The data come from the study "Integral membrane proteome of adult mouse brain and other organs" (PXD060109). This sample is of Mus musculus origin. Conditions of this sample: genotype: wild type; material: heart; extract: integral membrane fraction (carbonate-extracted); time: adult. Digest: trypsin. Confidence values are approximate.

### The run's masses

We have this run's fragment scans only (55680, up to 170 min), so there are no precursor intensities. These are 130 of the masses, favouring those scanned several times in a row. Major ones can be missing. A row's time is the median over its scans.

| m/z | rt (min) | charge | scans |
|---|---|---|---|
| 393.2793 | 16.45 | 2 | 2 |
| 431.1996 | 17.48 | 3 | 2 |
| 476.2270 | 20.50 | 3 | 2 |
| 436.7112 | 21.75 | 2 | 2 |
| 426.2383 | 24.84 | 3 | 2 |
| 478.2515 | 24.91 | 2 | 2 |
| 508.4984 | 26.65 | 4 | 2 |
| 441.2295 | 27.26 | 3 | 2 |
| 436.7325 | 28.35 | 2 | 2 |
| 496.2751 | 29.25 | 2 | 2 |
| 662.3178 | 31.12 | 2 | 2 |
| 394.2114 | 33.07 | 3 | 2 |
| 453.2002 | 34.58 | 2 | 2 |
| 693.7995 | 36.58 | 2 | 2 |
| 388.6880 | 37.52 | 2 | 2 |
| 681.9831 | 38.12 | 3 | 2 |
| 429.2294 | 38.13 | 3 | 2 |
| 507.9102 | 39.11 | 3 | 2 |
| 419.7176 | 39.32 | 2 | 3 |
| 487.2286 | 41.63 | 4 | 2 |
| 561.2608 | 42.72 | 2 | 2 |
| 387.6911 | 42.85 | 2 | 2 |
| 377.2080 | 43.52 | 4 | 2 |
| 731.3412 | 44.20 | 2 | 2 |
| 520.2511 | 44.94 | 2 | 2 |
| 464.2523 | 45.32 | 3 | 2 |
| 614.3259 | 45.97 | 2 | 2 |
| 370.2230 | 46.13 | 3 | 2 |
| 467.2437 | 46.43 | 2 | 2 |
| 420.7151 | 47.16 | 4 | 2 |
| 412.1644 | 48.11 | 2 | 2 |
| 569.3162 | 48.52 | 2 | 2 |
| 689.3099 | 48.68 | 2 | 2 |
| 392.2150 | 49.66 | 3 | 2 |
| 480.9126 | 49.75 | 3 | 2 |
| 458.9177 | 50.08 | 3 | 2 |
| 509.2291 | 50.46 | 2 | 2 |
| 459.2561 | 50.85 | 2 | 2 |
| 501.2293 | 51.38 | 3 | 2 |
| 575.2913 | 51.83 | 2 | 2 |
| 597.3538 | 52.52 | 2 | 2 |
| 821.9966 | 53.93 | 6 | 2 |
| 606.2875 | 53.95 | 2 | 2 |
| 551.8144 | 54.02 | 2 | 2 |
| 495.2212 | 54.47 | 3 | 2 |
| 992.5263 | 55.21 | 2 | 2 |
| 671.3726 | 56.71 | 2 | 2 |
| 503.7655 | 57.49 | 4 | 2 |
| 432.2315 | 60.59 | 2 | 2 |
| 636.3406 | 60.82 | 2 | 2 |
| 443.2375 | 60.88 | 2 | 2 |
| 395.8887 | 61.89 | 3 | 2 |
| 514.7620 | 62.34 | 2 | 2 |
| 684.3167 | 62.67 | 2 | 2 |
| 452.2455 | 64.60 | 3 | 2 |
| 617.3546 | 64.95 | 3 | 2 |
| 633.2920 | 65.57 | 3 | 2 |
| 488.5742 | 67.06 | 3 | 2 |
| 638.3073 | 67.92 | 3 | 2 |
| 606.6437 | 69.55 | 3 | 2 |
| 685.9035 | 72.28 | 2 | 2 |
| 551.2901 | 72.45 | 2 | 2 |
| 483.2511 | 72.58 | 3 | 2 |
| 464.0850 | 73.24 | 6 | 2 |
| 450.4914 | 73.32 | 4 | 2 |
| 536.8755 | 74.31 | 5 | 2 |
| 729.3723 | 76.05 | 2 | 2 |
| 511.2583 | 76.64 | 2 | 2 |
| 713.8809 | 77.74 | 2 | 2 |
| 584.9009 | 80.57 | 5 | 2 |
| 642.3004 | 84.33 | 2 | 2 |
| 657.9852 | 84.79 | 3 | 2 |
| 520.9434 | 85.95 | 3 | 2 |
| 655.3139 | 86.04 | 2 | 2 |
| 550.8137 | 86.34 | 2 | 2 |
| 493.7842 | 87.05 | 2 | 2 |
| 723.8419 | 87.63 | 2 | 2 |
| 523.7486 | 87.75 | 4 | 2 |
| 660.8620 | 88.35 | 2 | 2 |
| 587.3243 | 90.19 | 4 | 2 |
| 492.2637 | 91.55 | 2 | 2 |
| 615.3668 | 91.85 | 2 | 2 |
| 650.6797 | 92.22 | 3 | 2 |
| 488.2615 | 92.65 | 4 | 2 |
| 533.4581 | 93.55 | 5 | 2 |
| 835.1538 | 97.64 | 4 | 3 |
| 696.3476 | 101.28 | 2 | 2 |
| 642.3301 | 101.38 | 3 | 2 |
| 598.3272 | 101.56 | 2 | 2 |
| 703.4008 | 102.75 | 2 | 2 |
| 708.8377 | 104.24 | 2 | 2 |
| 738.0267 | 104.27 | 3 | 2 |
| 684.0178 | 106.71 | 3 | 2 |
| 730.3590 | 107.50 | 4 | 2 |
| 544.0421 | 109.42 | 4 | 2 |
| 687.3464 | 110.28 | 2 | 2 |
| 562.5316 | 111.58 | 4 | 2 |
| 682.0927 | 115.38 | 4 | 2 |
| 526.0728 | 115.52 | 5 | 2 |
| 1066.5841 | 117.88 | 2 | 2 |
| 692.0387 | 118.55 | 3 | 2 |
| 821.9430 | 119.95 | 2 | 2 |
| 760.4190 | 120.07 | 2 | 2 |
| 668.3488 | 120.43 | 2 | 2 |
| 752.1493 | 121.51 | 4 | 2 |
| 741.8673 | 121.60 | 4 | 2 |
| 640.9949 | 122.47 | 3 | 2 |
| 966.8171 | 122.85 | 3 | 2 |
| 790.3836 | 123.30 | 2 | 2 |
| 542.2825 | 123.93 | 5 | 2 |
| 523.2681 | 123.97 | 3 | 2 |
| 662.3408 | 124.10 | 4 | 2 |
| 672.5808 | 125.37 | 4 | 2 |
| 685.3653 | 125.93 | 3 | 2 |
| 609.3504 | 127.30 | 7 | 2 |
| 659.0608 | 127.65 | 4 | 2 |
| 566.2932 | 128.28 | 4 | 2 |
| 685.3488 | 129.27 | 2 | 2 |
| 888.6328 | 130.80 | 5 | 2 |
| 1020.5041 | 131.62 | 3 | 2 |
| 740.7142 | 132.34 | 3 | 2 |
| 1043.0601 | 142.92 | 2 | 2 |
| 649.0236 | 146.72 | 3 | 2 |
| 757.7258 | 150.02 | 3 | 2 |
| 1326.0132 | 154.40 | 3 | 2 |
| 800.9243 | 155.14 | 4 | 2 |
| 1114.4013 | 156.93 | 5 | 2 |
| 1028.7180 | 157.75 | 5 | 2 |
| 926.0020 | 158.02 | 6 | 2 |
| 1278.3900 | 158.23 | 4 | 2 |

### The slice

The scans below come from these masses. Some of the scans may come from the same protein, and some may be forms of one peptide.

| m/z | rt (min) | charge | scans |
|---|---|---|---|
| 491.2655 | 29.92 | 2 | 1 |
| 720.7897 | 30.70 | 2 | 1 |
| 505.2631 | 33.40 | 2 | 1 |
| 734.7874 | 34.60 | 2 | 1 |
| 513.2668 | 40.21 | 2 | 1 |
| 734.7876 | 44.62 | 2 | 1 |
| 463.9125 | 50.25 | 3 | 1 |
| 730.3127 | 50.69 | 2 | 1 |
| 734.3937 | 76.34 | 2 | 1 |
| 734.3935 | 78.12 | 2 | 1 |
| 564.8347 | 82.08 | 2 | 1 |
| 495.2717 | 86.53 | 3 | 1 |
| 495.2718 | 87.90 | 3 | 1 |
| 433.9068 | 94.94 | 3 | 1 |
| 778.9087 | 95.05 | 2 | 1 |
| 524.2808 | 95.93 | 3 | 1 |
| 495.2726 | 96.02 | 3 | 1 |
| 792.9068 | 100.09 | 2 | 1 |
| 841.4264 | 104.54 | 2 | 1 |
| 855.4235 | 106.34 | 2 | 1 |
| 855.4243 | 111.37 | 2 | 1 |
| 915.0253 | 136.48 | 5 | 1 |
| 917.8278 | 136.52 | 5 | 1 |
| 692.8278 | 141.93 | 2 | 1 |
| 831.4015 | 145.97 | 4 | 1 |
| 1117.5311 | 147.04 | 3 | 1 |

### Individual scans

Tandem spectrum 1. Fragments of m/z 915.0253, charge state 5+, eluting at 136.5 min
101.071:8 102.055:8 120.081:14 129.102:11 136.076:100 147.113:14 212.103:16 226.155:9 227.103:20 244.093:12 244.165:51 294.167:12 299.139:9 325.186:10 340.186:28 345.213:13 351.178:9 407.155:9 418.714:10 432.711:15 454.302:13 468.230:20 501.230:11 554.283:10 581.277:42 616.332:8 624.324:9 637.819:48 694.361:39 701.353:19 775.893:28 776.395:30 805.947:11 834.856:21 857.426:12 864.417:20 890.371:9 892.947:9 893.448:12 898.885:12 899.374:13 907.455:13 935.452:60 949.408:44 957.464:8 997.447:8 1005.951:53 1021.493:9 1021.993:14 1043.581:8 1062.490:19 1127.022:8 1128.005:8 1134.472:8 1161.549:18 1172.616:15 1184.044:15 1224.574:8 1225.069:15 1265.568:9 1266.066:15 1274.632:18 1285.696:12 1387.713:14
Proposed peptides:
* RHPYFYAPELLYYAEQYNEILTQC(cam)C(cam)AEADKESC(cam)LTPK: very high
Protein: Albumin (Alb, P07724)
Interpreted peaks: Imm-Q 101.07 | Imm-E 102.06 | Imm-F 120.08 | y1-H2O 129.10 | Imm-Y 136.08 | y1 147.11 | y2-H2O 226.16 | internal PE 227.10 | internal NE 244.09 | y2 244.17 | b2 294.17 | internal PEL 340.19 | y3 345.21 | b5++ 351.18 | internal YNE 407.16 | b6++ 432.71 | b7++ 468.23 | b4 554.28 | b9++ 581.28 | internal PELLY 616.33 | b10++ 637.82 | b11++ 694.36 | b5 701.35 | b12++ 775.89 | b12++ M+1 776.40 | y14++ 834.86 | b13++ 857.43 | b6 864.42 | y15-NH3++ 890.37 | b14++ 892.95 | b14++ M+1 893.45 | y15++ 898.89 | a7 907.46 | b7 935.45 | y16++ 949.41 | b15++ 957.46 | y17++ 1005.95 | b16++ 1021.49 | b16++ M+1 1021.99 | y18++ 1062.49 | y19++ 1127.02 | b9 1161.55 | y20++ 1184.04 | b19++ 1224.57 | b19++ M+1 1225.07 | y21++ 1265.57 | y21++ M+1 1266.07 | b10 1274.63 | b11 1387.71

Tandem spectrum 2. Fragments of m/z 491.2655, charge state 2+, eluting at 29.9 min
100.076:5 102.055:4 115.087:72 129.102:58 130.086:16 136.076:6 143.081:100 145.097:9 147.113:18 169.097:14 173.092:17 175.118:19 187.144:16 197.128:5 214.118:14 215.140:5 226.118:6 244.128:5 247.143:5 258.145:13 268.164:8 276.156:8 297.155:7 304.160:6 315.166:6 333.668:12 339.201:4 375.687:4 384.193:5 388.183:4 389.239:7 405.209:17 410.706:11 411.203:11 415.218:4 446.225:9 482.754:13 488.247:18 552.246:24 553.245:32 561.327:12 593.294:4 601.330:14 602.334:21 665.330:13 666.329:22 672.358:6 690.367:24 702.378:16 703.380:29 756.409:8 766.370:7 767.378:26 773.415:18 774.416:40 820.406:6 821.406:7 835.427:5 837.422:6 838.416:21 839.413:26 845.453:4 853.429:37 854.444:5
Proposed peptides:
* KYEATLEK: very high
Protein: Albumin (Alb, P07724)
Interpreted peaks: Imm-E 102.06 | y1-H2O 129.10 | y1-NH3 130.09 | Imm-Y 136.08 | y1 147.11 | y2-H2O 258.15 | y2 276.16 | b5++ 297.16 | y3 389.24 | parent-NH3++ 482.75 | y5 561.33 | b5 593.29 | y6-H2O 672.36 | y6 690.37 | b7 835.43 | y7 853.43
Likely also present: AAATLM(ox)TER/2 at m/z 490.25, with b2 143.08 | y1 175.12 | b3 214.12 | y2 304.16 | b4 315.17 | y3 405.21 | y4 552.25 | y5 665.33

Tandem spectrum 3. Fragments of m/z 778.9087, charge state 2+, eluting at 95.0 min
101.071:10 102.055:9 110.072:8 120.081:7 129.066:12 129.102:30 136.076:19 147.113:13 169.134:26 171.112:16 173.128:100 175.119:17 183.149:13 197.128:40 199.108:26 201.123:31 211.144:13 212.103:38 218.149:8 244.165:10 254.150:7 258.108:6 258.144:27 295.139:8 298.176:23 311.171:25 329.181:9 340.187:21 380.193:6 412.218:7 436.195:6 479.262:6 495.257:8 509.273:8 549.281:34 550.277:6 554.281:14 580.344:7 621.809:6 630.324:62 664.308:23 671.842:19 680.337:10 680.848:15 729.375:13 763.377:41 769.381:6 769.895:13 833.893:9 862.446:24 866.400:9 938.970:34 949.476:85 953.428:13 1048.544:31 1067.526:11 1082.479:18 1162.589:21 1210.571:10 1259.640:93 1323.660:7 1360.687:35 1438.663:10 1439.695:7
Proposed peptides:
* VPTPNVSVVDLTC(cam)R: very high
Protein: Glyceraldehyde-3-phosphate dehydrogenase (Gapdh, P16858) (or a close relative)
Interpreted peaks: a2 169.13 | internal PT-CO 171.11 | y1 175.12 | b2 197.13 | internal PT 199.11 | internal PN 212.10 | b3 298.18 | internal PNV 311.17 | internal TPNV 412.22 | y3 436.20 | b5 509.27 | y4 549.28 | y11-NH3++ 621.81 | y11++ 630.32 | y5 664.31 | y12-H2O++ 671.84 | y12++ 680.85 | y13++ 729.38 | y6 763.38 | y7 862.45 | y8 949.48 | y9 1048.54 | y10 1162.59 | y11 1259.64 | y12 1360.69
Likely also present: SLGAEPLEVDLKESGEGQGGYAK/3 at m/z 778.72, with y1 147.11 | b2 201.12 | y2 218.15 | b3 258.14 | b4 329.18 | y5 495.26 | y7 680.34 | y9 866.40 | y10 953.43 | y11 1082.48 | y12 1210.57 | y13 1323.66

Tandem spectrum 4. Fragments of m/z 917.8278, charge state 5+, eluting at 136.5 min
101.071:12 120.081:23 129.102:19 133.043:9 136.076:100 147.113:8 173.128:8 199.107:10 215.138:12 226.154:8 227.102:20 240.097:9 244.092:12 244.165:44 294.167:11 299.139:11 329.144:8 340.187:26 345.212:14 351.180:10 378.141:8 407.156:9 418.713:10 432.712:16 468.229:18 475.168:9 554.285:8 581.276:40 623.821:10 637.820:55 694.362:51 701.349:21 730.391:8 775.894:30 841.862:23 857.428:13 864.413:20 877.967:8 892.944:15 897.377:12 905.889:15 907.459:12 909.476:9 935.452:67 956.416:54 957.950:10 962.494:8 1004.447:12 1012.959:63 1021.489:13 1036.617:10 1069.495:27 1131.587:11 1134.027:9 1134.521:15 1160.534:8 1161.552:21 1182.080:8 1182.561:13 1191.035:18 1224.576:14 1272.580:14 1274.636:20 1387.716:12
Compared with scan 1, this peptide measures about 14.01 Da heavier. Shared peaks include that scan's b12++, b13++, b14++, b16++, b19++, y1, y2 and y3. Shifted by that mass, divided by the ion's charge: that scan's y14++ to 841.86, y15++ to 905.89, y16++ to 956.42, y17++ to 1012.96, y18++ to 1069.50.
Proposed peptides:
* RHPYFYAPELLYYAEQYNEILTQC(pam)C(cam)AEADKESC(cam)LTPK: moderate
Protein: Albumin (Alb, P07724), if the peptide is right
Interpreted peaks: Imm-Q 101.07 | Imm-F 120.08 | y1-H2O 129.10 | Imm-C(cam) 133.04 | Imm-Y 136.08 | y1 147.11 | internal TP 199.11 | internal LT 215.14 | y2-H2O 226.15 | internal PE 227.10 | internal NE 244.09 | y2 244.17 | b2 294.17 | internal AEQ 329.14 | internal PEL 340.19 | y3 345.21 | b5++ 351.18 | internal YNE 407.16 | b6++ 432.71 | b7++ 468.23 | b4 554.29 | b9++ 581.28 | b10++ 637.82 | b11++ 694.36 | b5 701.35 | b12++ 775.89 | y14++ 841.86 | b13++ 857.43 | b6 864.41 | b14++ 892.94 | y15-NH3++ 897.38 | y15++ 905.89 | a7 907.46 | b7 935.45 | y16++ 956.42 | y8 962.49 | y17-NH3++ 1004.45 | y17++ 1012.96 | b16++ 1021.49 | y18++ 1069.50 | y19++ 1134.03 | y19++ M+1 1134.52 | b9 1161.55 | y20++ 1191.04 | b19++ 1224.58 | y21++ 1272.58 | b10 1274.64 | b11 1387.72

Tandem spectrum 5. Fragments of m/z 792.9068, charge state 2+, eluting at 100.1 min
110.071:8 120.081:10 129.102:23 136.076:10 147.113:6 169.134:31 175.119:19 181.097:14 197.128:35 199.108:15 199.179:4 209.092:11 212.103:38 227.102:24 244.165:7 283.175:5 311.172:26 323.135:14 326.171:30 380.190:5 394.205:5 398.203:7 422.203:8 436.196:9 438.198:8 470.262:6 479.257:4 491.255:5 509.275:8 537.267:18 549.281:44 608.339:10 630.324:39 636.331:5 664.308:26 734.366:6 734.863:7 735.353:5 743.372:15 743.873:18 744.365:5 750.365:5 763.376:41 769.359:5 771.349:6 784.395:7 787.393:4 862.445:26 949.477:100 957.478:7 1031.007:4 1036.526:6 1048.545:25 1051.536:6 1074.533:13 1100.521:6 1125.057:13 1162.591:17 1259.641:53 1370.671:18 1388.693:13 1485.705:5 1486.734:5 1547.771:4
Relative to scan 3, the neutral mass is about 28.00 Da heavier. The peaks in common include that scan's y5, y6, y7, y8, y9, y10, y11 and y11++. Shifted by that mass, divided by the ion's charge: scan 3's b3 to 326.17, b5 to 537.27, y12 to 1388.69, y13++ to 743.37.
Proposed peptides:
* VPT(fo)PNVSVVDLTC(cam)R: high
Protein: Glyceraldehyde-3-phosphate dehydrogenase (Gapdh, P16858) (or a close relative)
Interpreted peaks: a2 169.13 | y1 175.12 | b2 197.13 | internal PT(fo)-CO 199.11 | internal PT(fo)-H2O 209.09 | internal PN 212.10 | internal PT(fo) 227.10 | internal PNV 311.17 | b3 326.17 | internal PNVS 398.20 | y3 436.20 | internal PT(fo)PN 438.20 | a5 509.28 | b5 537.27 | y4 549.28 | a6 608.34 | y11++ 630.32 | b6 636.33 | y5 664.31 | y13-H2O++ 734.37 | y13-NH3++ 734.86 | y13++ 743.37 | y13++ M+1 743.87 | y6 763.38 | parent-NH3++ 784.40 | y7 862.45 | y8 949.48 | b10 1036.53 | y9 1048.55 | y10 1162.59 | y11 1259.64 | y12-H2O 1370.67 | y12 1388.69

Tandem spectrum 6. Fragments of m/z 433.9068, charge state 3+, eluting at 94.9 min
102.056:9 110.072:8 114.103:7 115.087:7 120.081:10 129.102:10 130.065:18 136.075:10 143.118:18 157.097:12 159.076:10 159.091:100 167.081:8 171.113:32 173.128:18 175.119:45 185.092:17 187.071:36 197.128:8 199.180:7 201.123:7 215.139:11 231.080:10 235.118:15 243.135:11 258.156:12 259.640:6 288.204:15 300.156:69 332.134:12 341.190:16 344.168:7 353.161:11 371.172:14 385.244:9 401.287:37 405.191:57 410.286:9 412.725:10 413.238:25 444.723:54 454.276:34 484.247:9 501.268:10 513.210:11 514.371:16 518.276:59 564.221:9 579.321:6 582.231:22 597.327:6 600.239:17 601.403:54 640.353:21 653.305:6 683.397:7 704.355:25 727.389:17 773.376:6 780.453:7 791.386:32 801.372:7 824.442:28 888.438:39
Proposed peptides:
* HPDYSVSLLLR: very high
Protein: Albumin (Alb, P07724)
Interpreted peaks: Imm-H 110.07 | Imm-Y 136.08 | y1 175.12 | b2 235.12 | y2 288.20 | b3-H2O 332.13 | y3 401.29 | b4 513.21 | y4 514.37 | b5-H2O 582.23 | b5 600.24 | y5 601.40

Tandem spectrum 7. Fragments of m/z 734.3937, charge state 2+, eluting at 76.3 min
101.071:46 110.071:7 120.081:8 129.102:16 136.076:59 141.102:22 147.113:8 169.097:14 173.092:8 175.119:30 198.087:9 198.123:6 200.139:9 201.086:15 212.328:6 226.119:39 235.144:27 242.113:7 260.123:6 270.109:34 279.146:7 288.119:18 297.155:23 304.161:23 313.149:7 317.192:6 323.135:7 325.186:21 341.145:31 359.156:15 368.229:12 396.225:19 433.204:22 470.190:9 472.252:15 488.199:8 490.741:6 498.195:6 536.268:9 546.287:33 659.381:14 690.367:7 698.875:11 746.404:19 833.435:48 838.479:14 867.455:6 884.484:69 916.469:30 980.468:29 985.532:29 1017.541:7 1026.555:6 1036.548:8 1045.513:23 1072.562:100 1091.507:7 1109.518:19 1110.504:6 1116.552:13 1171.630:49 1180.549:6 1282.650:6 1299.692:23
Proposed peptides:
* APQVSTPT(fo)LVEAAR: high
Protein: Albumin (Alb, P07724)
Interpreted peaks: Imm-Q 101.07 | a2 141.10 | b2 169.10 | y1 175.12 | b3-H2O 279.15 | b3 297.16 | y3 317.19 | internal PQV 325.19 | a4 368.23 | b4 396.23 | y13-NH3++ 690.37 | y13++ 698.88 | y8-NH3 867.46 | y8 884.48 | y9 985.53 | y10 1072.56 | y11 1171.63 | y12-NH3 1282.65 | y12 1299.69

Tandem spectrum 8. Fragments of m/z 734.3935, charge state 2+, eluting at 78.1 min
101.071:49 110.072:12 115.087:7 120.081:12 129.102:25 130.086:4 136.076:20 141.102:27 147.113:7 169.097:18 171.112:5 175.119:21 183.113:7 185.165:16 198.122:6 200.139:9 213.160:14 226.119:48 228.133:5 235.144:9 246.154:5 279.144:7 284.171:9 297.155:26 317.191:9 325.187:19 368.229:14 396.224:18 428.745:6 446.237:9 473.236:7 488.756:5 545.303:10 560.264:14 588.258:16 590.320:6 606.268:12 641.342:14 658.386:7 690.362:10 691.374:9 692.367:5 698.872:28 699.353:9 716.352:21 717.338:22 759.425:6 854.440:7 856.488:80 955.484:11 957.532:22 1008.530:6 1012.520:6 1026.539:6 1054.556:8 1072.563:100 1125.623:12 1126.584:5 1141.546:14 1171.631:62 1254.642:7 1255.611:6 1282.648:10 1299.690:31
The same precursor as scan 7, but 2 min later. A modification may sit on another residue here, which would move the fragments between the two sites. Recurring here: scan 7's b3, b4, y1, y3, y10, y11, y12 and y13++.
Proposed peptides:
* APQVS(fo)TPTLVEAAR: high
Protein: Albumin (Alb, P07724)
Interpreted peaks: Imm-Q 101.07 | a2 141.10 | b2 169.10 | y1 175.12 | internal LV-CO 185.17 | internal PQ-CO 198.12 | internal QV-CO 200.14 | internal LV 213.16 | internal PQ 226.12 | internal QV 228.13 | y2 246.15 | b3-H2O 279.14 | b3 297.16 | y3 317.19 | internal PQV 325.19 | a4 368.23 | b4 396.22 | y8++ 428.75 | y4 446.24 | y5 545.30 | y12-H2O++ 641.34 | y6 658.39 | y13-NH3++ 690.36 | y13++ 698.87 | y8 856.49 | y9 957.53 | y10-H2O 1054.56 | y10 1072.56 | y11 1171.63 | y12 1299.69

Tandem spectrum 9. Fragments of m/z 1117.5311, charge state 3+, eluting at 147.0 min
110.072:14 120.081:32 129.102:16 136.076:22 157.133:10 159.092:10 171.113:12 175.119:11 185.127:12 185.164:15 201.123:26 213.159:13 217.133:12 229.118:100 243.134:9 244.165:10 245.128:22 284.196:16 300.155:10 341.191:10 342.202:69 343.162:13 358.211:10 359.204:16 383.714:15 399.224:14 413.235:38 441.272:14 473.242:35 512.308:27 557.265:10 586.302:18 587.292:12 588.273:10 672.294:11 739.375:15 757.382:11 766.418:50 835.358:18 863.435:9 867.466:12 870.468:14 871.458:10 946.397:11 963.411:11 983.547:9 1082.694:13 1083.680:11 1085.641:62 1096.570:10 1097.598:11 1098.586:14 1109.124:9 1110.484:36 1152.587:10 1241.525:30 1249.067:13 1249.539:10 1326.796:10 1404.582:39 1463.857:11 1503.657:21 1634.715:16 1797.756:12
Proposed peptides:
* VEIVAINDPFIDLNYMVYMFQYDS(fo)THGK: low
* VEIVAINDPFIDLNYMVYMFQYDST(fo)HGK: very low
Protein: Glyceraldehyde-3-phosphate dehydrogenase (Gapdh, P16858)
Interpreted peaks for the first candidate: Imm-H 110.07 | Imm-F 120.08 | y1-H2O 129.10 | Imm-Y 136.08 | internal AI-CO 157.13 | internal VA 171.11 | internal AI 185.13 | internal IV-CO 185.16 | a2 201.12 | internal IV 213.16 | internal PF-CO 217.13 | b2 229.12 | internal EI 243.13 | internal PF 245.13 | internal IVA 284.20 | y3 341.19 | b3 342.20 | internal IND 343.16 | internal PFI 358.21 | b4 441.27 | internal DPFI 473.24 | b5 512.31 | y5 557.27 | y6 672.29 | y7 835.36 | y8-NH3 946.40 | y8 963.41 | b10 1098.59 | y9 1110.48 | y10 1241.53 | y20++ 1249.07 | y11 1404.58 | y12 1503.66 | y13 1634.72 | y14 1797.76

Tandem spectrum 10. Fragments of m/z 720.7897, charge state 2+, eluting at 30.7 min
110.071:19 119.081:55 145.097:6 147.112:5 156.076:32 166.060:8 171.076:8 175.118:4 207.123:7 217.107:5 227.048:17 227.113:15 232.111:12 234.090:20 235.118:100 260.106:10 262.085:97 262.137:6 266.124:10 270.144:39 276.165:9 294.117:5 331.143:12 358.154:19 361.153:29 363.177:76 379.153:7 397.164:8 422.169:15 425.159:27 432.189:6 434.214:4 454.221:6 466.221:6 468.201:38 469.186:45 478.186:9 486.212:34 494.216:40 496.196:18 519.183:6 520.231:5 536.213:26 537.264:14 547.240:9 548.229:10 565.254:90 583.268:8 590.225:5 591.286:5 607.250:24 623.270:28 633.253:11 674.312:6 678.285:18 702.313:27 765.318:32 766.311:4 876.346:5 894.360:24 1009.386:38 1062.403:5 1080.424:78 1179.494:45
Proposed peptides:
* TC(cam)VADESAANC(cam)DK: very high
Protein: Albumin (Alb, P07724)
Interpreted peaks: y1 147.11 | a2 234.09 | b2 262.09 | y2 262.14 | internal C(cam)VA 331.14 | b3 361.15 | y3 422.17 | b4 432.19 | y9-H2O++ 496.20 | y4-NH3 519.18 | y4 536.21 | y5-NH3 590.23 | y5 607.25 | y6 678.29 | y7 765.32 | y8-H2O 876.35 | y8 894.36 | y9 1009.39 | y10-H2O 1062.40 | y10 1080.42 | y11 1179.49

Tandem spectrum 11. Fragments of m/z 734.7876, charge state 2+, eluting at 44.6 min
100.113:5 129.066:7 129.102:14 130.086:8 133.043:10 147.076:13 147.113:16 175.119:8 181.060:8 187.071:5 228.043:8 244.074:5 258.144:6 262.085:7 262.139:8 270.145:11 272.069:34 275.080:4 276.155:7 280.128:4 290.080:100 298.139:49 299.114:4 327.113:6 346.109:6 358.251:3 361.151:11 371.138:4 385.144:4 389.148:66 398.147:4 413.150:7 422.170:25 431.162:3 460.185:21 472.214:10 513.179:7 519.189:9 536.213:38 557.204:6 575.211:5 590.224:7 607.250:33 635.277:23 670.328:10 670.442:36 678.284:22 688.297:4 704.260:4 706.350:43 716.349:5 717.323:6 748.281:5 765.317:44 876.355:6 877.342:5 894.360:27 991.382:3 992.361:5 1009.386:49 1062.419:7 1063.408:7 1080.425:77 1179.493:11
Against scan 10, the neutral mass is about 28.00 Da heavier. Shared peaks include scan 10's y4, y5, y6, y7, y8, y9, y10 and y11. Shifted by that mass: that scan's b2 to 290.08, b3 to 389.15, b4 to 460.19.
Proposed peptides:
* (fo)-TC(cam)VADESAANC(cam)DK: high
Protein: Albumin (Alb, P07724)
Interpreted peaks: y1-H2O 129.10 | y1-NH3 130.09 | Imm-C(cam) 133.04 | y1 147.11 | internal AD 187.07 | a2 262.09 | y2 262.14 | b2-H2O 272.07 | internal NC(cam) 275.08 | b2 290.08 | a3 361.15 | b3-H2O 371.14 | b3 389.15 | y3 422.17 | b4 460.19 | y4-NH3 519.19 | y4 536.21 | b5-H2O 557.20 | b5 575.21 | y5-NH3 590.22 | y5 607.25 | y6 678.28 | b6 704.26 | y7 765.32 | y8-H2O 876.36 | y8-NH3 877.34 | y8 894.36 | y9-H2O 991.38 | y9-NH3 992.36 | y9 1009.39 | y10-H2O 1062.42 | y10 1080.43 | y11 1179.49

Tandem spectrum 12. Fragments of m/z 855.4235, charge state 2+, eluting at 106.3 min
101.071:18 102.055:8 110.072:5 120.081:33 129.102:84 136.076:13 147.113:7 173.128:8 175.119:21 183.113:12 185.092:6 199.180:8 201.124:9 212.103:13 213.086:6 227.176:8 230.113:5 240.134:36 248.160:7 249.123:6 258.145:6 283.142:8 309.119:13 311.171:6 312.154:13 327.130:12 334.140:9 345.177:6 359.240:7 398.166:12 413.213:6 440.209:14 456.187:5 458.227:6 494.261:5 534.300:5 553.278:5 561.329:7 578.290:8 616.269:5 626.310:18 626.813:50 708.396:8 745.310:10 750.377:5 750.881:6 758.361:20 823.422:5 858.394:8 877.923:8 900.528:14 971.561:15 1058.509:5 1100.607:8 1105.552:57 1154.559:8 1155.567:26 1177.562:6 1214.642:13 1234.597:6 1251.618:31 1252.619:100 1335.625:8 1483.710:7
Proposed peptides:
* LSQT(fo)FPNADFAEITK: high
Protein: Albumin (Alb, P07724)
Interpreted peaks: Imm-Q 101.07 | Imm-E 102.06 | Imm-F 120.08 | y1-H2O 129.10 | y1 147.11 | a2 173.13 | b2-H2O 183.11 | b2 201.12 | y2 248.16 | internal PNA 283.14 | b3-H2O 311.17 | b3-NH3 312.15 | internal ADF 334.14 | internal PNAD 398.17 | b4-H2O 440.21 | b4 458.23 | y10++ 553.28 | y5 561.33 | internal PNADFA 616.27 | y11++ 626.81 | y6 708.40 | y7 823.42 | y10 1105.55 | y11-H2O 1234.60 | y11 1252.62

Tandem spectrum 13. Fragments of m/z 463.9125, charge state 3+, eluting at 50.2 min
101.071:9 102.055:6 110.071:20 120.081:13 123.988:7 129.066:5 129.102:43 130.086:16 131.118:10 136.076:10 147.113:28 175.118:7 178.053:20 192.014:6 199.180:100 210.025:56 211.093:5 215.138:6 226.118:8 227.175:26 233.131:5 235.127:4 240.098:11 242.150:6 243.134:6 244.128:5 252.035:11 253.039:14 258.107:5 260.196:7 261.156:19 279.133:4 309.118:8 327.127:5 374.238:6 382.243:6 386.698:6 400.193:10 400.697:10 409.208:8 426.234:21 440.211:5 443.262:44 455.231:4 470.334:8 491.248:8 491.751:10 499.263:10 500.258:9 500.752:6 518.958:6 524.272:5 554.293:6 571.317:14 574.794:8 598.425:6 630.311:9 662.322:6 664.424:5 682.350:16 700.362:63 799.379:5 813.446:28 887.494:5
Proposed peptides:
* LQTC(cam)C(pam)DKPLLK: low
Protein: Albumin (Alb, P07724), if the peptide is right
Interpreted peaks: Imm-Q 101.07 | y1-H2O 129.10 | y1-NH3 130.09 | y1 147.11 | b2 242.15 | y2 260.20 | y4 470.33 | y8++ 524.27 | y9++ 574.79 | y5 598.43 | y10-NH3++ 630.31 | y7 887.49

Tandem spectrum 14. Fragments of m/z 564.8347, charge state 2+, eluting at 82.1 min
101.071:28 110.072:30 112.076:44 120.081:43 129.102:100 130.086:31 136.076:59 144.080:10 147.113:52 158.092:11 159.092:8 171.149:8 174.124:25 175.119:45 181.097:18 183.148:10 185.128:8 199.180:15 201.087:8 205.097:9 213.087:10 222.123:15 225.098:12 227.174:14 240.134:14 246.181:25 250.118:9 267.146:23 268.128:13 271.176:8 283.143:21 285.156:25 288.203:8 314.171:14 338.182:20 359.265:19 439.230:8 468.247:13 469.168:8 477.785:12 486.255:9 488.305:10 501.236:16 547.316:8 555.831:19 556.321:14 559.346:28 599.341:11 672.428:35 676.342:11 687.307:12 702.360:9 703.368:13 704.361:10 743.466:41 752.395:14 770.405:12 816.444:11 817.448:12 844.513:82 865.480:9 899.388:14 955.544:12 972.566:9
Proposed peptides:
* (fo)-KQTALAELVK: high
Protein: Albumin (Alb, P07724)
Interpreted peaks: Imm-Q 101.07 | a1 129.10 | y1-NH3 130.09 | y1 147.11 | internal AL 185.13 | internal AE 201.09 | y2 246.18 | b2-H2O 267.15 | b2-NH3 268.13 | b2 285.16 | internal LAE 314.17 | y3 359.27 | b4-H2O 439.23 | y9-H2O++ 477.79 | y4 488.31 | parent-H2O++ 555.83 | parent-NH3++ 556.32 | y5 559.35 | y6 672.43 | y7 743.47 | b7-H2O 752.40 | b7 770.41 | y8 844.51 | b8-H2O 865.48 | y9-NH3 955.54 | y9 972.57

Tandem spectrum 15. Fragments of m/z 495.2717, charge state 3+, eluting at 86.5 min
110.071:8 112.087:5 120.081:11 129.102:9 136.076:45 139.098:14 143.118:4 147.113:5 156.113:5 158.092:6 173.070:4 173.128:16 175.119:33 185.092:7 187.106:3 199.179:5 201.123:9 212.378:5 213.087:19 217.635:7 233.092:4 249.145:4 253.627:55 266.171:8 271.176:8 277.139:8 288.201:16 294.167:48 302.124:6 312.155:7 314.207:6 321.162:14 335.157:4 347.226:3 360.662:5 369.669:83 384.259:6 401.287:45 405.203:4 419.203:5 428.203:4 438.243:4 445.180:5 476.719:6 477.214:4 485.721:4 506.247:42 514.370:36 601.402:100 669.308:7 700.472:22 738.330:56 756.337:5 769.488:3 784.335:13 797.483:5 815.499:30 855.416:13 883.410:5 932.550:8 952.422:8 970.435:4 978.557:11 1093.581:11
Against scan 6, the neutral mass is about 184.09 Da heavier. Shared peaks include scan 6's y1, y2, y3, y4 and y5. Shifted by that mass: scan 6's b5 to 784.34 (b6 here).
Proposed peptides:
* RHPDYS(fo)VSLLLR: high
Protein: Albumin (Alb, P07724)
Interpreted peaks: Imm-H 110.07 | Imm-R-NH3 112.09 | Imm-Y 136.08 | y1-NH3 158.09 | internal SL-CO 173.13 | y1 175.12 | internal PD-CO 185.09 | b3-H2O++ 187.11 | internal SL 201.12 | internal PD 213.09 | b4++ 253.63 | a2 266.17 | y2-NH3 271.18 | b2-NH3 277.14 | y2 288.20 | b2 294.17 | internal SLL 314.21 | b5++ 335.16 | y3-NH3 384.26 | y3 401.29 | b8-H2O++ 476.72 | b8-NH3++ 477.21 | b8++ 485.72 | b4 506.25 | y4 514.37 | y5 601.40 | b5 669.31 | y6 700.47 | a6 756.34 | b6 784.34 | y7-H2O 797.48 | y7 815.50 | b7 883.41 | b8-H2O 952.42 | b8 970.44 | y8 978.56 | y9 1093.58

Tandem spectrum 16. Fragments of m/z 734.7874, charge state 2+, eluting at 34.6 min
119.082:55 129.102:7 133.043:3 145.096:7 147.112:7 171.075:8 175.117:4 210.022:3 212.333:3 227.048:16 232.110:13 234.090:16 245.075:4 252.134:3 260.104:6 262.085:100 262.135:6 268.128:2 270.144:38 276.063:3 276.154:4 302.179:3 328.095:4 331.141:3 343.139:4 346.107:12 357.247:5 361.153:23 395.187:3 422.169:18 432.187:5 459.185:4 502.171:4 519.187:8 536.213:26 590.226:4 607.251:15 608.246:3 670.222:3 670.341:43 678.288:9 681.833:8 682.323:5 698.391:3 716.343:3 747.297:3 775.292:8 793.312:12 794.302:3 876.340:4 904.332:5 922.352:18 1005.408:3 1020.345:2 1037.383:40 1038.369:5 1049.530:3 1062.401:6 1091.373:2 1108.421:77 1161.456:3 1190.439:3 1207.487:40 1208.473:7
Same precursor as scan 11, but 10 min earlier. A modification may sit on another residue here, which would move the fragments between the two sites. Recurring here: that scan's y1, y2, y3, y4, y5 and y6.
Proposed peptides:
* TC(cam)VADES(fo)AANC(cam)DK: high
Protein: Albumin (Alb, P07724)
Interpreted peaks: y1-H2O 129.10 | Imm-C(cam) 133.04 | y1 147.11 | internal C(cam)V-CO 232.11 | a2 234.09 | internal DE 245.08 | internal C(cam)V 260.10 | b2 262.09 | y2 262.14 | internal C(cam)D 276.06 | internal C(cam)VA 331.14 | b3-H2O 343.14 | b3 361.15 | y3 422.17 | b4 432.19 | y9++ 519.19 | y4 536.21 | y5-NH3 590.23 | y5 607.25 | y6 678.29 | y7-H2O 775.29 | y7 793.31 | y8-H2O 904.33 | y8 922.35 | y9-NH3 1020.35 | y9 1037.38 | y10 1108.42 | y11 1207.49

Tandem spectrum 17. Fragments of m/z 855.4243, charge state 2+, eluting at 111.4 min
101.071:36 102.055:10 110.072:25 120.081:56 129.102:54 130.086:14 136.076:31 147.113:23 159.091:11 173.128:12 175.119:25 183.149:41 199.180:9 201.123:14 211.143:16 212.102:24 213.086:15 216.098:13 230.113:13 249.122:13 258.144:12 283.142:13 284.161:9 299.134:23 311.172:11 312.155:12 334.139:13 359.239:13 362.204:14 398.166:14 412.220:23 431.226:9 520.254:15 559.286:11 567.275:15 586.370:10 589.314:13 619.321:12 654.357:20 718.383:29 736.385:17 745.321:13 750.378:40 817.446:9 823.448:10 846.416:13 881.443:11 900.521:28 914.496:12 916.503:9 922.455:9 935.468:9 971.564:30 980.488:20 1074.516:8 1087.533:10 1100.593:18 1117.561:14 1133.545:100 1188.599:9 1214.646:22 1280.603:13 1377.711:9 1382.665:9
Proposed peptides:
* LSQTFPNADFAEIT(fo)K: high
Protein: Albumin (Alb, P07724)
Interpreted peaks: Imm-Q 101.07 | Imm-E 102.06 | Imm-F 120.08 | y1-H2O 129.10 | y1-NH3 130.09 | y1 147.11 | a2 173.13 | b2 201.12 | y2-H2O 258.14 | internal PNA 283.14 | b3-H2O 311.17 | b3-NH3 312.16 | internal ADF 334.14 | internal PNAD 398.17 | b4-H2O 412.22 | b5-H2O 559.29 | y10++ 567.28 | y5 589.31 | y6-H2O 718.38 | y6 736.39 | parent-H2O++ 846.42 | y8 922.46 | y10 1133.55 | y11 1280.60

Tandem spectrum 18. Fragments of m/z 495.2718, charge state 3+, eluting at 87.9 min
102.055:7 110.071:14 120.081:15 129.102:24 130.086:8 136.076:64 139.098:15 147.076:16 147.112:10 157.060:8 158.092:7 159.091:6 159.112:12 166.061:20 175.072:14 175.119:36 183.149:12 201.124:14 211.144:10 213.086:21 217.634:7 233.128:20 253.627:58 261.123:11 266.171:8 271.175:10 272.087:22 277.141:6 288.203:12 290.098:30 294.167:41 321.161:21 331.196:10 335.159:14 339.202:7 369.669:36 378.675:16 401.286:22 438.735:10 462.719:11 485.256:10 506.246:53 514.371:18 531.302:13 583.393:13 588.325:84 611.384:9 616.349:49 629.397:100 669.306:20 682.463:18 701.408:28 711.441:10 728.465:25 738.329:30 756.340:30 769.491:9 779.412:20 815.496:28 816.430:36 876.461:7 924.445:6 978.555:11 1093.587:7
Same precursor as scan 15. A modification may sit on another residue here, which would move the fragments between the two sites. The peaks in common include that scan's b5++, y1, y2, y3, y4, y7, y8 and y9.
Proposed peptides:
* RHPDYSVS(fo)LLLR: high
Protein: Albumin (Alb, P07724)
Interpreted peaks: Imm-H 110.07 | Imm-Y 136.08 | y1-NH3 158.09 | y1 175.12 | internal PD 213.09 | b4++ 253.63 | a2 266.17 | y2-NH3 271.18 | b2-NH3 277.14 | y2 288.20 | b2 294.17 | b5++ 335.16 | b6-H2O++ 369.67 | b6++ 378.68 | y3 401.29 | b4 506.25 | y4 514.37 | y5-H2O 611.38 | y5 629.40 | b5 669.31 | y6-NH3 711.44 | y6 728.47 | b6-H2O 738.33 | b6 756.34 | y7 815.50 | y8 978.56 | y9 1093.59

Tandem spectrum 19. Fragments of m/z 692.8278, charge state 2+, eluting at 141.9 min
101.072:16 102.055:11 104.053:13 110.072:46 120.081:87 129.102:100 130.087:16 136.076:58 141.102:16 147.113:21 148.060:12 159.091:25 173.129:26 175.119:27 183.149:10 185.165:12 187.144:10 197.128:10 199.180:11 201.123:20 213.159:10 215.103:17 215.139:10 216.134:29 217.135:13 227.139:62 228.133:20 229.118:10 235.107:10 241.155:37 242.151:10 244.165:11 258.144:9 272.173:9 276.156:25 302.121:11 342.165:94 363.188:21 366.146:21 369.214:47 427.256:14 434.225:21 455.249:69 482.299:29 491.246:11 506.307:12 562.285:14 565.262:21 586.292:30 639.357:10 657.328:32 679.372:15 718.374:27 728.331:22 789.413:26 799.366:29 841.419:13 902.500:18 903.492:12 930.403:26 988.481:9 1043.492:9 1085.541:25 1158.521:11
Proposed peptides:
* (fo)-VVDLMAYMASKE: high
Protein: Glyceraldehyde-3-phosphate dehydrogenase (Gapdh, P16858)
Interpreted peaks: Imm-E 102.06 | Imm-M 104.05 | Imm-Y 136.08 | y1 148.06 | b2 227.14 | y2-H2O 258.14 | y2 276.16 | b3 342.17 | y3 363.19 | internal MAY 366.15 | a4 427.26 | y4 434.23 | b4 455.25 | y5 565.26 | b5 586.29 | b6 657.33 | y6 728.33 | y7 799.37 | y8 930.40 | y9 1043.49 | y10 1158.52

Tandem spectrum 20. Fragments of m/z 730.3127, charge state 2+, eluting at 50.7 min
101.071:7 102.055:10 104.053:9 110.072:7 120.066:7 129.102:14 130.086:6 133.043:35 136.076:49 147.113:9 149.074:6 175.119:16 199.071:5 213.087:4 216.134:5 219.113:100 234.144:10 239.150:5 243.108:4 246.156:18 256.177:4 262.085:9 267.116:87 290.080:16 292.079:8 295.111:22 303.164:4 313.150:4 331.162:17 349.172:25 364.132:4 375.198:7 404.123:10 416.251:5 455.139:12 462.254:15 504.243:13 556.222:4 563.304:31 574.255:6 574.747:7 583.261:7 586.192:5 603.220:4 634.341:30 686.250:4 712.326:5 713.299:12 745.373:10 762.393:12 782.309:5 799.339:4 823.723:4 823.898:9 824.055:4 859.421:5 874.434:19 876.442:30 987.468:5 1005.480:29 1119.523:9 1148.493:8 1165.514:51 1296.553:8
Proposed peptides:
* YMC(cam)ENQATIS(fo)SK: high
Protein: Albumin (Alb, P07724)
Interpreted peaks: Imm-Q 101.07 | Imm-E 102.06 | Imm-M 104.05 | y1-H2O 129.10 | y1-NH3 130.09 | Imm-C(cam) 133.04 | Imm-Y 136.08 | y1 147.11 | y2-H2O 216.13 | y2 234.14 | internal NQ 243.11 | internal C(cam)E-CO 262.09 | a2 267.12 | internal C(cam)E 290.08 | internal MC(cam) 292.08 | b2 295.11 | y3-H2O 331.16 | y3 349.17 | internal C(cam)EN 404.12 | b3 455.14 | y4 462.25 | y5 563.30 | y10-H2O++ 574.26 | y10-NH3++ 574.75 | y10++ 583.26 | y6 634.34 | y7-NH3 745.37 | y7 762.39 | y8-NH3 859.42 | y8 876.44 | y9-H2O 987.47 | y9 1005.48 | y10-NH3 1148.49 | y10 1165.51 | y11 1296.55

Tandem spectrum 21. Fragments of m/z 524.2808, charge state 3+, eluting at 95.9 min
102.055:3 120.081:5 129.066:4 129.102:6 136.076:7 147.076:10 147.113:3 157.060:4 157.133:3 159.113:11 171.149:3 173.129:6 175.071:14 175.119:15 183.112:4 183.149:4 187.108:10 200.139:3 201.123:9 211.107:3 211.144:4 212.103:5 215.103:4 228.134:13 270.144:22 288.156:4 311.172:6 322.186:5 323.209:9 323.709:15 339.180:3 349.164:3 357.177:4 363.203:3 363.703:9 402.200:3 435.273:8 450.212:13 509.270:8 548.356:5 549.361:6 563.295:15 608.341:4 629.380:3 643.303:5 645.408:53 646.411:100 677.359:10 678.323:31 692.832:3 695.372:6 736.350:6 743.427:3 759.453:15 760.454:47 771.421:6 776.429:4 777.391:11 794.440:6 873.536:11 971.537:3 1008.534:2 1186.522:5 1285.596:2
Against scan 3, this peptide measures about 14.02 Da heavier. Recurring here: that scan's b5 and y1. Moved by the same mass: that scan's y3 to 450.21, y4 to 563.30, y5 to 678.32, y6 to 777.39.
Proposed peptides:
* VPTPNVSVVDLTC(pam)R: high
Protein: Glyceraldehyde-3-phosphate dehydrogenase (Gapdh, P16858) (or a close relative)
Interpreted peaks: y1 175.12 | internal PNV 311.17 | y2 349.16 | y3 450.21 | b5 509.27 | y4 563.30 | b6 608.34 | b7-H2O 677.36 | y5 678.32 | b7 695.37 | b8-H2O 776.43 | y6 777.39 | b8 794.44 | b10 1008.53

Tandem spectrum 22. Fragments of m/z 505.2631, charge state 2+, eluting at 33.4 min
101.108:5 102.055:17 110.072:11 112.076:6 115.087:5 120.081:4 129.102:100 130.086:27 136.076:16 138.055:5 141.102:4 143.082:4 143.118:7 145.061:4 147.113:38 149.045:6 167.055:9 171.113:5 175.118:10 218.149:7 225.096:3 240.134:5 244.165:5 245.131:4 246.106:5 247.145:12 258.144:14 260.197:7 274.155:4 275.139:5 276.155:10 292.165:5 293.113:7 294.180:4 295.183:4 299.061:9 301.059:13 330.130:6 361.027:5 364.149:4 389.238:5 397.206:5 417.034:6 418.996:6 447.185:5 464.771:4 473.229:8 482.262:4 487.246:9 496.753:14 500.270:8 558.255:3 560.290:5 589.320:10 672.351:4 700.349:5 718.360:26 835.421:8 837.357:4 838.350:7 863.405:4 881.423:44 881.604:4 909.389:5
Compared with scan 2, this peptide measures about 28.00 Da heavier. Shared peaks include scan 2's y1, y2 and y3. Moved by the same mass: scan 2's b7 to 863.41, y5 to 589.32, y6 to 718.36, y7 to 881.42.
Proposed peptides:
* KYEAT(fo)LEK: high
Protein: Albumin (Alb, P07724)
Interpreted peaks: a1 101.11 | Imm-E 102.06 | y1-H2O 129.10 | y1-NH3 130.09 | Imm-Y 136.08 | y1 147.11 | y2-H2O 258.14 | b2-H2O 274.16 | b2-NH3 275.14 | y2 276.16 | b2 292.17 | internal EAT(fo) 330.13 | internal YEA 364.15 | y3 389.24 | parent-NH3++ 496.75 | y4-H2O 500.27 | y5 589.32 | y6-H2O 700.35 | y6 718.36 | a7 835.42 | b7 863.41 | y7 881.42

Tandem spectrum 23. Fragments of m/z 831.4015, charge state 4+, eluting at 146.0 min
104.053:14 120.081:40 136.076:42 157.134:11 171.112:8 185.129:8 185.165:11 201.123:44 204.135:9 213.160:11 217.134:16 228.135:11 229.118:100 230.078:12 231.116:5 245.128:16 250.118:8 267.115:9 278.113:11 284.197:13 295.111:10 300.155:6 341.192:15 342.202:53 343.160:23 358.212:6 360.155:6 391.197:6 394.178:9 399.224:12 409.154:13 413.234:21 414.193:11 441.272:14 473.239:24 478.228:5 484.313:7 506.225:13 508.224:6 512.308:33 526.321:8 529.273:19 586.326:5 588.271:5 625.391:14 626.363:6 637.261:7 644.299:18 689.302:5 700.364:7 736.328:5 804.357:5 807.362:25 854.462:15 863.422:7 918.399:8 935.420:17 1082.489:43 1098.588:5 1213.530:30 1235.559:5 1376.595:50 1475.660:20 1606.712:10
Proposed peptides:
* VEIVAINDPFIDLNYMVYMFQYDSTHGK: very high
Protein: Glyceraldehyde-3-phosphate dehydrogenase (Gapdh, P16858)
Interpreted peaks: Imm-M 104.05 | Imm-F 120.08 | Imm-Y 136.08 | internal AI-CO 157.13 | internal VA 171.11 | internal AI 185.13 | internal IV-CO 185.17 | a2 201.12 | y2 204.14 | internal IV 213.16 | internal PF-CO 217.13 | internal IN 228.14 | b2 229.12 | internal ND 230.08 | internal MV 231.12 | internal PF 245.13 | internal NY-CO 250.12 | internal YM-CO 267.12 | internal NY 278.11 | internal IVA 284.20 | internal YM 295.11 | y3 341.19 | b3 342.20 | internal IND 343.16 | internal PFI 358.21 | internal DPF 360.16 | internal LNY 391.20 | internal YMV 394.18 | internal NYM 409.15 | b4 441.27 | internal DPFI 473.24 | a5 484.31 | internal DLNY 506.23 | internal NYMV 508.22 | b5 512.31 | y5 529.27 | internal PFIDL 586.33 | b6 625.39 | y6 644.30 | internal PFIDLN 700.36 | y7 807.36 | b8 854.46 | y8-NH3 918.40 | y8 935.42 | y9 1082.49 | b10 1098.59 | y10 1213.53 | y11 1376.60 | y12 1475.66 | y13 1606.71

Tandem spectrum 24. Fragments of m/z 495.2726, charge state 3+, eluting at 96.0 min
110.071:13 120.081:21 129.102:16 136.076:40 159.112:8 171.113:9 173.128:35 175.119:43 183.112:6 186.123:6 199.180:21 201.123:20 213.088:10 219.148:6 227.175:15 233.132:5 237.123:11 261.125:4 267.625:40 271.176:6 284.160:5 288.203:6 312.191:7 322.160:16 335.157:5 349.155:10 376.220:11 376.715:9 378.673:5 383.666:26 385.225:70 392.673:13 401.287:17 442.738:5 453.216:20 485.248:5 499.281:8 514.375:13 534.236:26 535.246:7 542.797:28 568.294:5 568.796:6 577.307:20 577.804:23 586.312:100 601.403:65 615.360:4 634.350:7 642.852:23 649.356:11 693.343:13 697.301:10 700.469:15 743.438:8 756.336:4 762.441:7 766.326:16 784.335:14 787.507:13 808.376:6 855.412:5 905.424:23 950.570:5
The same precursor as scan 18, but 8 min later. A modification may sit on another residue here, which would move the fragments between the two sites. The peaks in common include that scan's y1, y2, y3 and y4.
Proposed peptides:
* (fo)-RHPDYSVSLLLR: high
Protein: Albumin (Alb, P07724)
Interpreted peaks: Imm-H 110.07 | Imm-Y 136.08 | y1 175.12 | b4++ 267.63 | y2-NH3 271.18 | y2 288.20 | b2 322.16 | b5++ 349.16 | b6-H2O++ 383.67 | b6++ 392.67 | y3 401.29 | y4 514.38 | b4 534.24 | y5 601.40 | b5 697.30 | y6 700.47 | a6 756.34 | b6-H2O 766.33 | b6 784.34 | y7 787.51 | y8 950.57

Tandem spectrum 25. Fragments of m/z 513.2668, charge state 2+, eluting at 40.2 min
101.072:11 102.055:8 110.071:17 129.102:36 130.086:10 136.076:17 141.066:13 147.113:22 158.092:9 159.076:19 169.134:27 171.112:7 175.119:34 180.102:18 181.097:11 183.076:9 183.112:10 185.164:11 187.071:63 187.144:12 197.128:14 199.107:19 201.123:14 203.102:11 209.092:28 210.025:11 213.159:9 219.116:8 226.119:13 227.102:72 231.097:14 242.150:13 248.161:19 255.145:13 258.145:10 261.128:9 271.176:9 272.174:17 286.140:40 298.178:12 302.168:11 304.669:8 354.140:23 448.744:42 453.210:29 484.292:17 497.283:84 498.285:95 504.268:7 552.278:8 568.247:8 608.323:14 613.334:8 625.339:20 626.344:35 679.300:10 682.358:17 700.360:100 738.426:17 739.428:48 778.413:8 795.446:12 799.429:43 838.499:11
Proposed peptides:
* (fo)-TPVSEHVTK: moderate
* T(fo)PVSEHVTK: very low
Protein: Albumin (Alb, P07724)
Interpreted peaks for the first candidate: a1 102.06 | Imm-H 110.07 | y1-H2O 129.10 | y1-NH3 130.09 | y1 147.11 | a2 199.11 | b2-H2O 209.09 | b2 227.10 | y2 248.16 | a3 298.18 | internal SEH 354.14 | y8++ 448.74 | internal VSEH 453.21 | y4 484.29 | parent-H2O++ 504.27 | y5 613.33 | b6 679.30 | y6-H2O 682.36 | y6 700.36 | y7 799.43

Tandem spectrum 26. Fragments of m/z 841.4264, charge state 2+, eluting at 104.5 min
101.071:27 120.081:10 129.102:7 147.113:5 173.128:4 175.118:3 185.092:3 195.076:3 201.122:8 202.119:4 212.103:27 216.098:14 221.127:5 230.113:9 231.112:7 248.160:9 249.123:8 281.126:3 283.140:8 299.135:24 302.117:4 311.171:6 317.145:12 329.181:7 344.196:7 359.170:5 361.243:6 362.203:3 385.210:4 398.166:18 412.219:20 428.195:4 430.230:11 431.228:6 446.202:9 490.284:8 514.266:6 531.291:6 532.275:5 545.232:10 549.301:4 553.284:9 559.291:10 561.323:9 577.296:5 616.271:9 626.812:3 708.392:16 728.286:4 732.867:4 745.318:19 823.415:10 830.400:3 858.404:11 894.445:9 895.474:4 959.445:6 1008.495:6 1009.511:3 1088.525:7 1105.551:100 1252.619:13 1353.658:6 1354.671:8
Against scan 12, this peptide measures about 27.99 Da lighter. Recurring here: scan 12's y2, y5, y6, y7, y10, y10++, y11 and y11++. Moved by the same mass: scan 12's b4 to 430.23.
Proposed peptides:
* LSQTFPNADFAEITK: very high
Protein: Albumin (Alb, P07724)
Interpreted peaks: Imm-Q 101.07 | Imm-F 120.08 | y1-H2O 129.10 | y1 147.11 | a2 173.13 | b2 201.12 | internal QT-CO 202.12 | internal PN 212.10 | internal SQ 216.10 | internal TF-CO 221.13 | internal QT 230.11 | internal TF-H2O 231.11 | y2 248.16 | internal TF 249.12 | internal PNA 283.14 | internal SQT-H2O 299.14 | b3-H2O 311.17 | internal SQT 317.15 | b3 329.18 | internal FPN 359.17 | y3 361.24 | internal PNAD 398.17 | b4 430.23 | y4 490.28 | internal PNADF 545.23 | a5 549.30 | y10++ 553.28 | b5-H2O 559.29 | y5 561.32 | b5 577.30 | internal PNADFA 616.27 | y11++ 626.81 | y6 708.39 | y7 823.42 | y8 894.45 | y9 1008.50 | y10-NH3 1088.53 | y10 1105.55 | y11 1252.62 | y12 1353.66 | y12 M+1 1354.67

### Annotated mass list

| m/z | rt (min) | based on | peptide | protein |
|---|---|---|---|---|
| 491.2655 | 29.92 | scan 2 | KYEATLEK | Alb |
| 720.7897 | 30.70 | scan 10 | TC(cam)VADESAANC(cam)DK | Alb |
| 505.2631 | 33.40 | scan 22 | KYEAT(fo)LEK | Alb |
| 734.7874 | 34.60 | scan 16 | TC(cam)VADES(fo)AANC(cam)DK | Alb |
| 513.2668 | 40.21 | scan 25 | (fo)-TPVSEHVTK (site uncertain) | Alb |
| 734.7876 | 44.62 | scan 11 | (fo)-TC(cam)VADESAANC(cam)DK | Alb |
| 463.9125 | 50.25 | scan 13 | LQTC(cam)C(pam)DKPLLK (only a guess) | Alb, if the peptide is right |
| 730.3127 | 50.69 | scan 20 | YMC(cam)ENQATIS(fo)SK | Alb |
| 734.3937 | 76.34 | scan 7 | APQVSTPT(fo)LVEAAR | Alb |
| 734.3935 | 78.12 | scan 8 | APQVS(fo)TPTLVEAAR | Alb |
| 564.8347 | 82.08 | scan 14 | (fo)-KQTALAELVK | Alb |
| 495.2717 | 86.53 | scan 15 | RHPDYS(fo)VSLLLR | Alb |
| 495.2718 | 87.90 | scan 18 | RHPDYSVS(fo)LLLR | Alb |
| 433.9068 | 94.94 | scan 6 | HPDYSVSLLLR | Alb |
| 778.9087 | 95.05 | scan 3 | VPTPNVSVVDLTC(cam)R | Gapdh (or a close relative) |
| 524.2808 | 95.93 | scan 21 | VPTPNVSVVDLTC(pam)R | Gapdh (or a close relative) |
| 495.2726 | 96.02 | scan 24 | (fo)-RHPDYSVSLLLR | Alb |
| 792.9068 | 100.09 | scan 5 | VPT(fo)PNVSVVDLTC(cam)R | Gapdh (or a close relative) |
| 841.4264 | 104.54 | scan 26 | LSQTFPNADFAEITK | Alb |
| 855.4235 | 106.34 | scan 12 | LSQT(fo)FPNADFAEITK | Alb |
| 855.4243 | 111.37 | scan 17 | LSQTFPNADFAEIT(fo)K | Alb |
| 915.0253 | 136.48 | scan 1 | RHPYFYAPELLYYAEQYNEILTQC(cam)C(cam)AEADKESC(cam)LTPK | Alb |
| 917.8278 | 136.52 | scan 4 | RHPYFYAPELLYYAEQYNEILTQC(pam)C(cam)AEADKESC(cam)LTPK (uncertain) | Alb, if the peptide is right |
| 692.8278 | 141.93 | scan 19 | (fo)-VVDLMAYMASKE | Gapdh |
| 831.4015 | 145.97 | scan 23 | VEIVAINDPFIDLNYMVYMFQYDSTHGK | Gapdh |
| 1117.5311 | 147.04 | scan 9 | VEIVAINDPFIDLNYMVYMFQYDS(fo)THGK (site uncertain) | Gapdh |

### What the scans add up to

- Scans 1, 2, 6, 7, 8, 10, 11, 12, 14, 15, 16, 17, 18, 20, 22, 24, 25 and 26: 10 peptides of Albumin (Alb, P07724). These scans cover residues 76-88, 169-205, 243-257, 287-298, 361-372, 376-383, 439-452, 491-499 and 549-558 of its 608 residues. Scans 4 and 13 may belong here too.
- Scans 3, 5, 9, 19, 21 and 23: 3 peptides of Glyceraldehyde-3-phosphate dehydrogenase (Gapdh, P16858). These scans cover residues 26-53, 233-246 and 322-333 of its 333 residues. 1 of the peptides could also come from a close relative.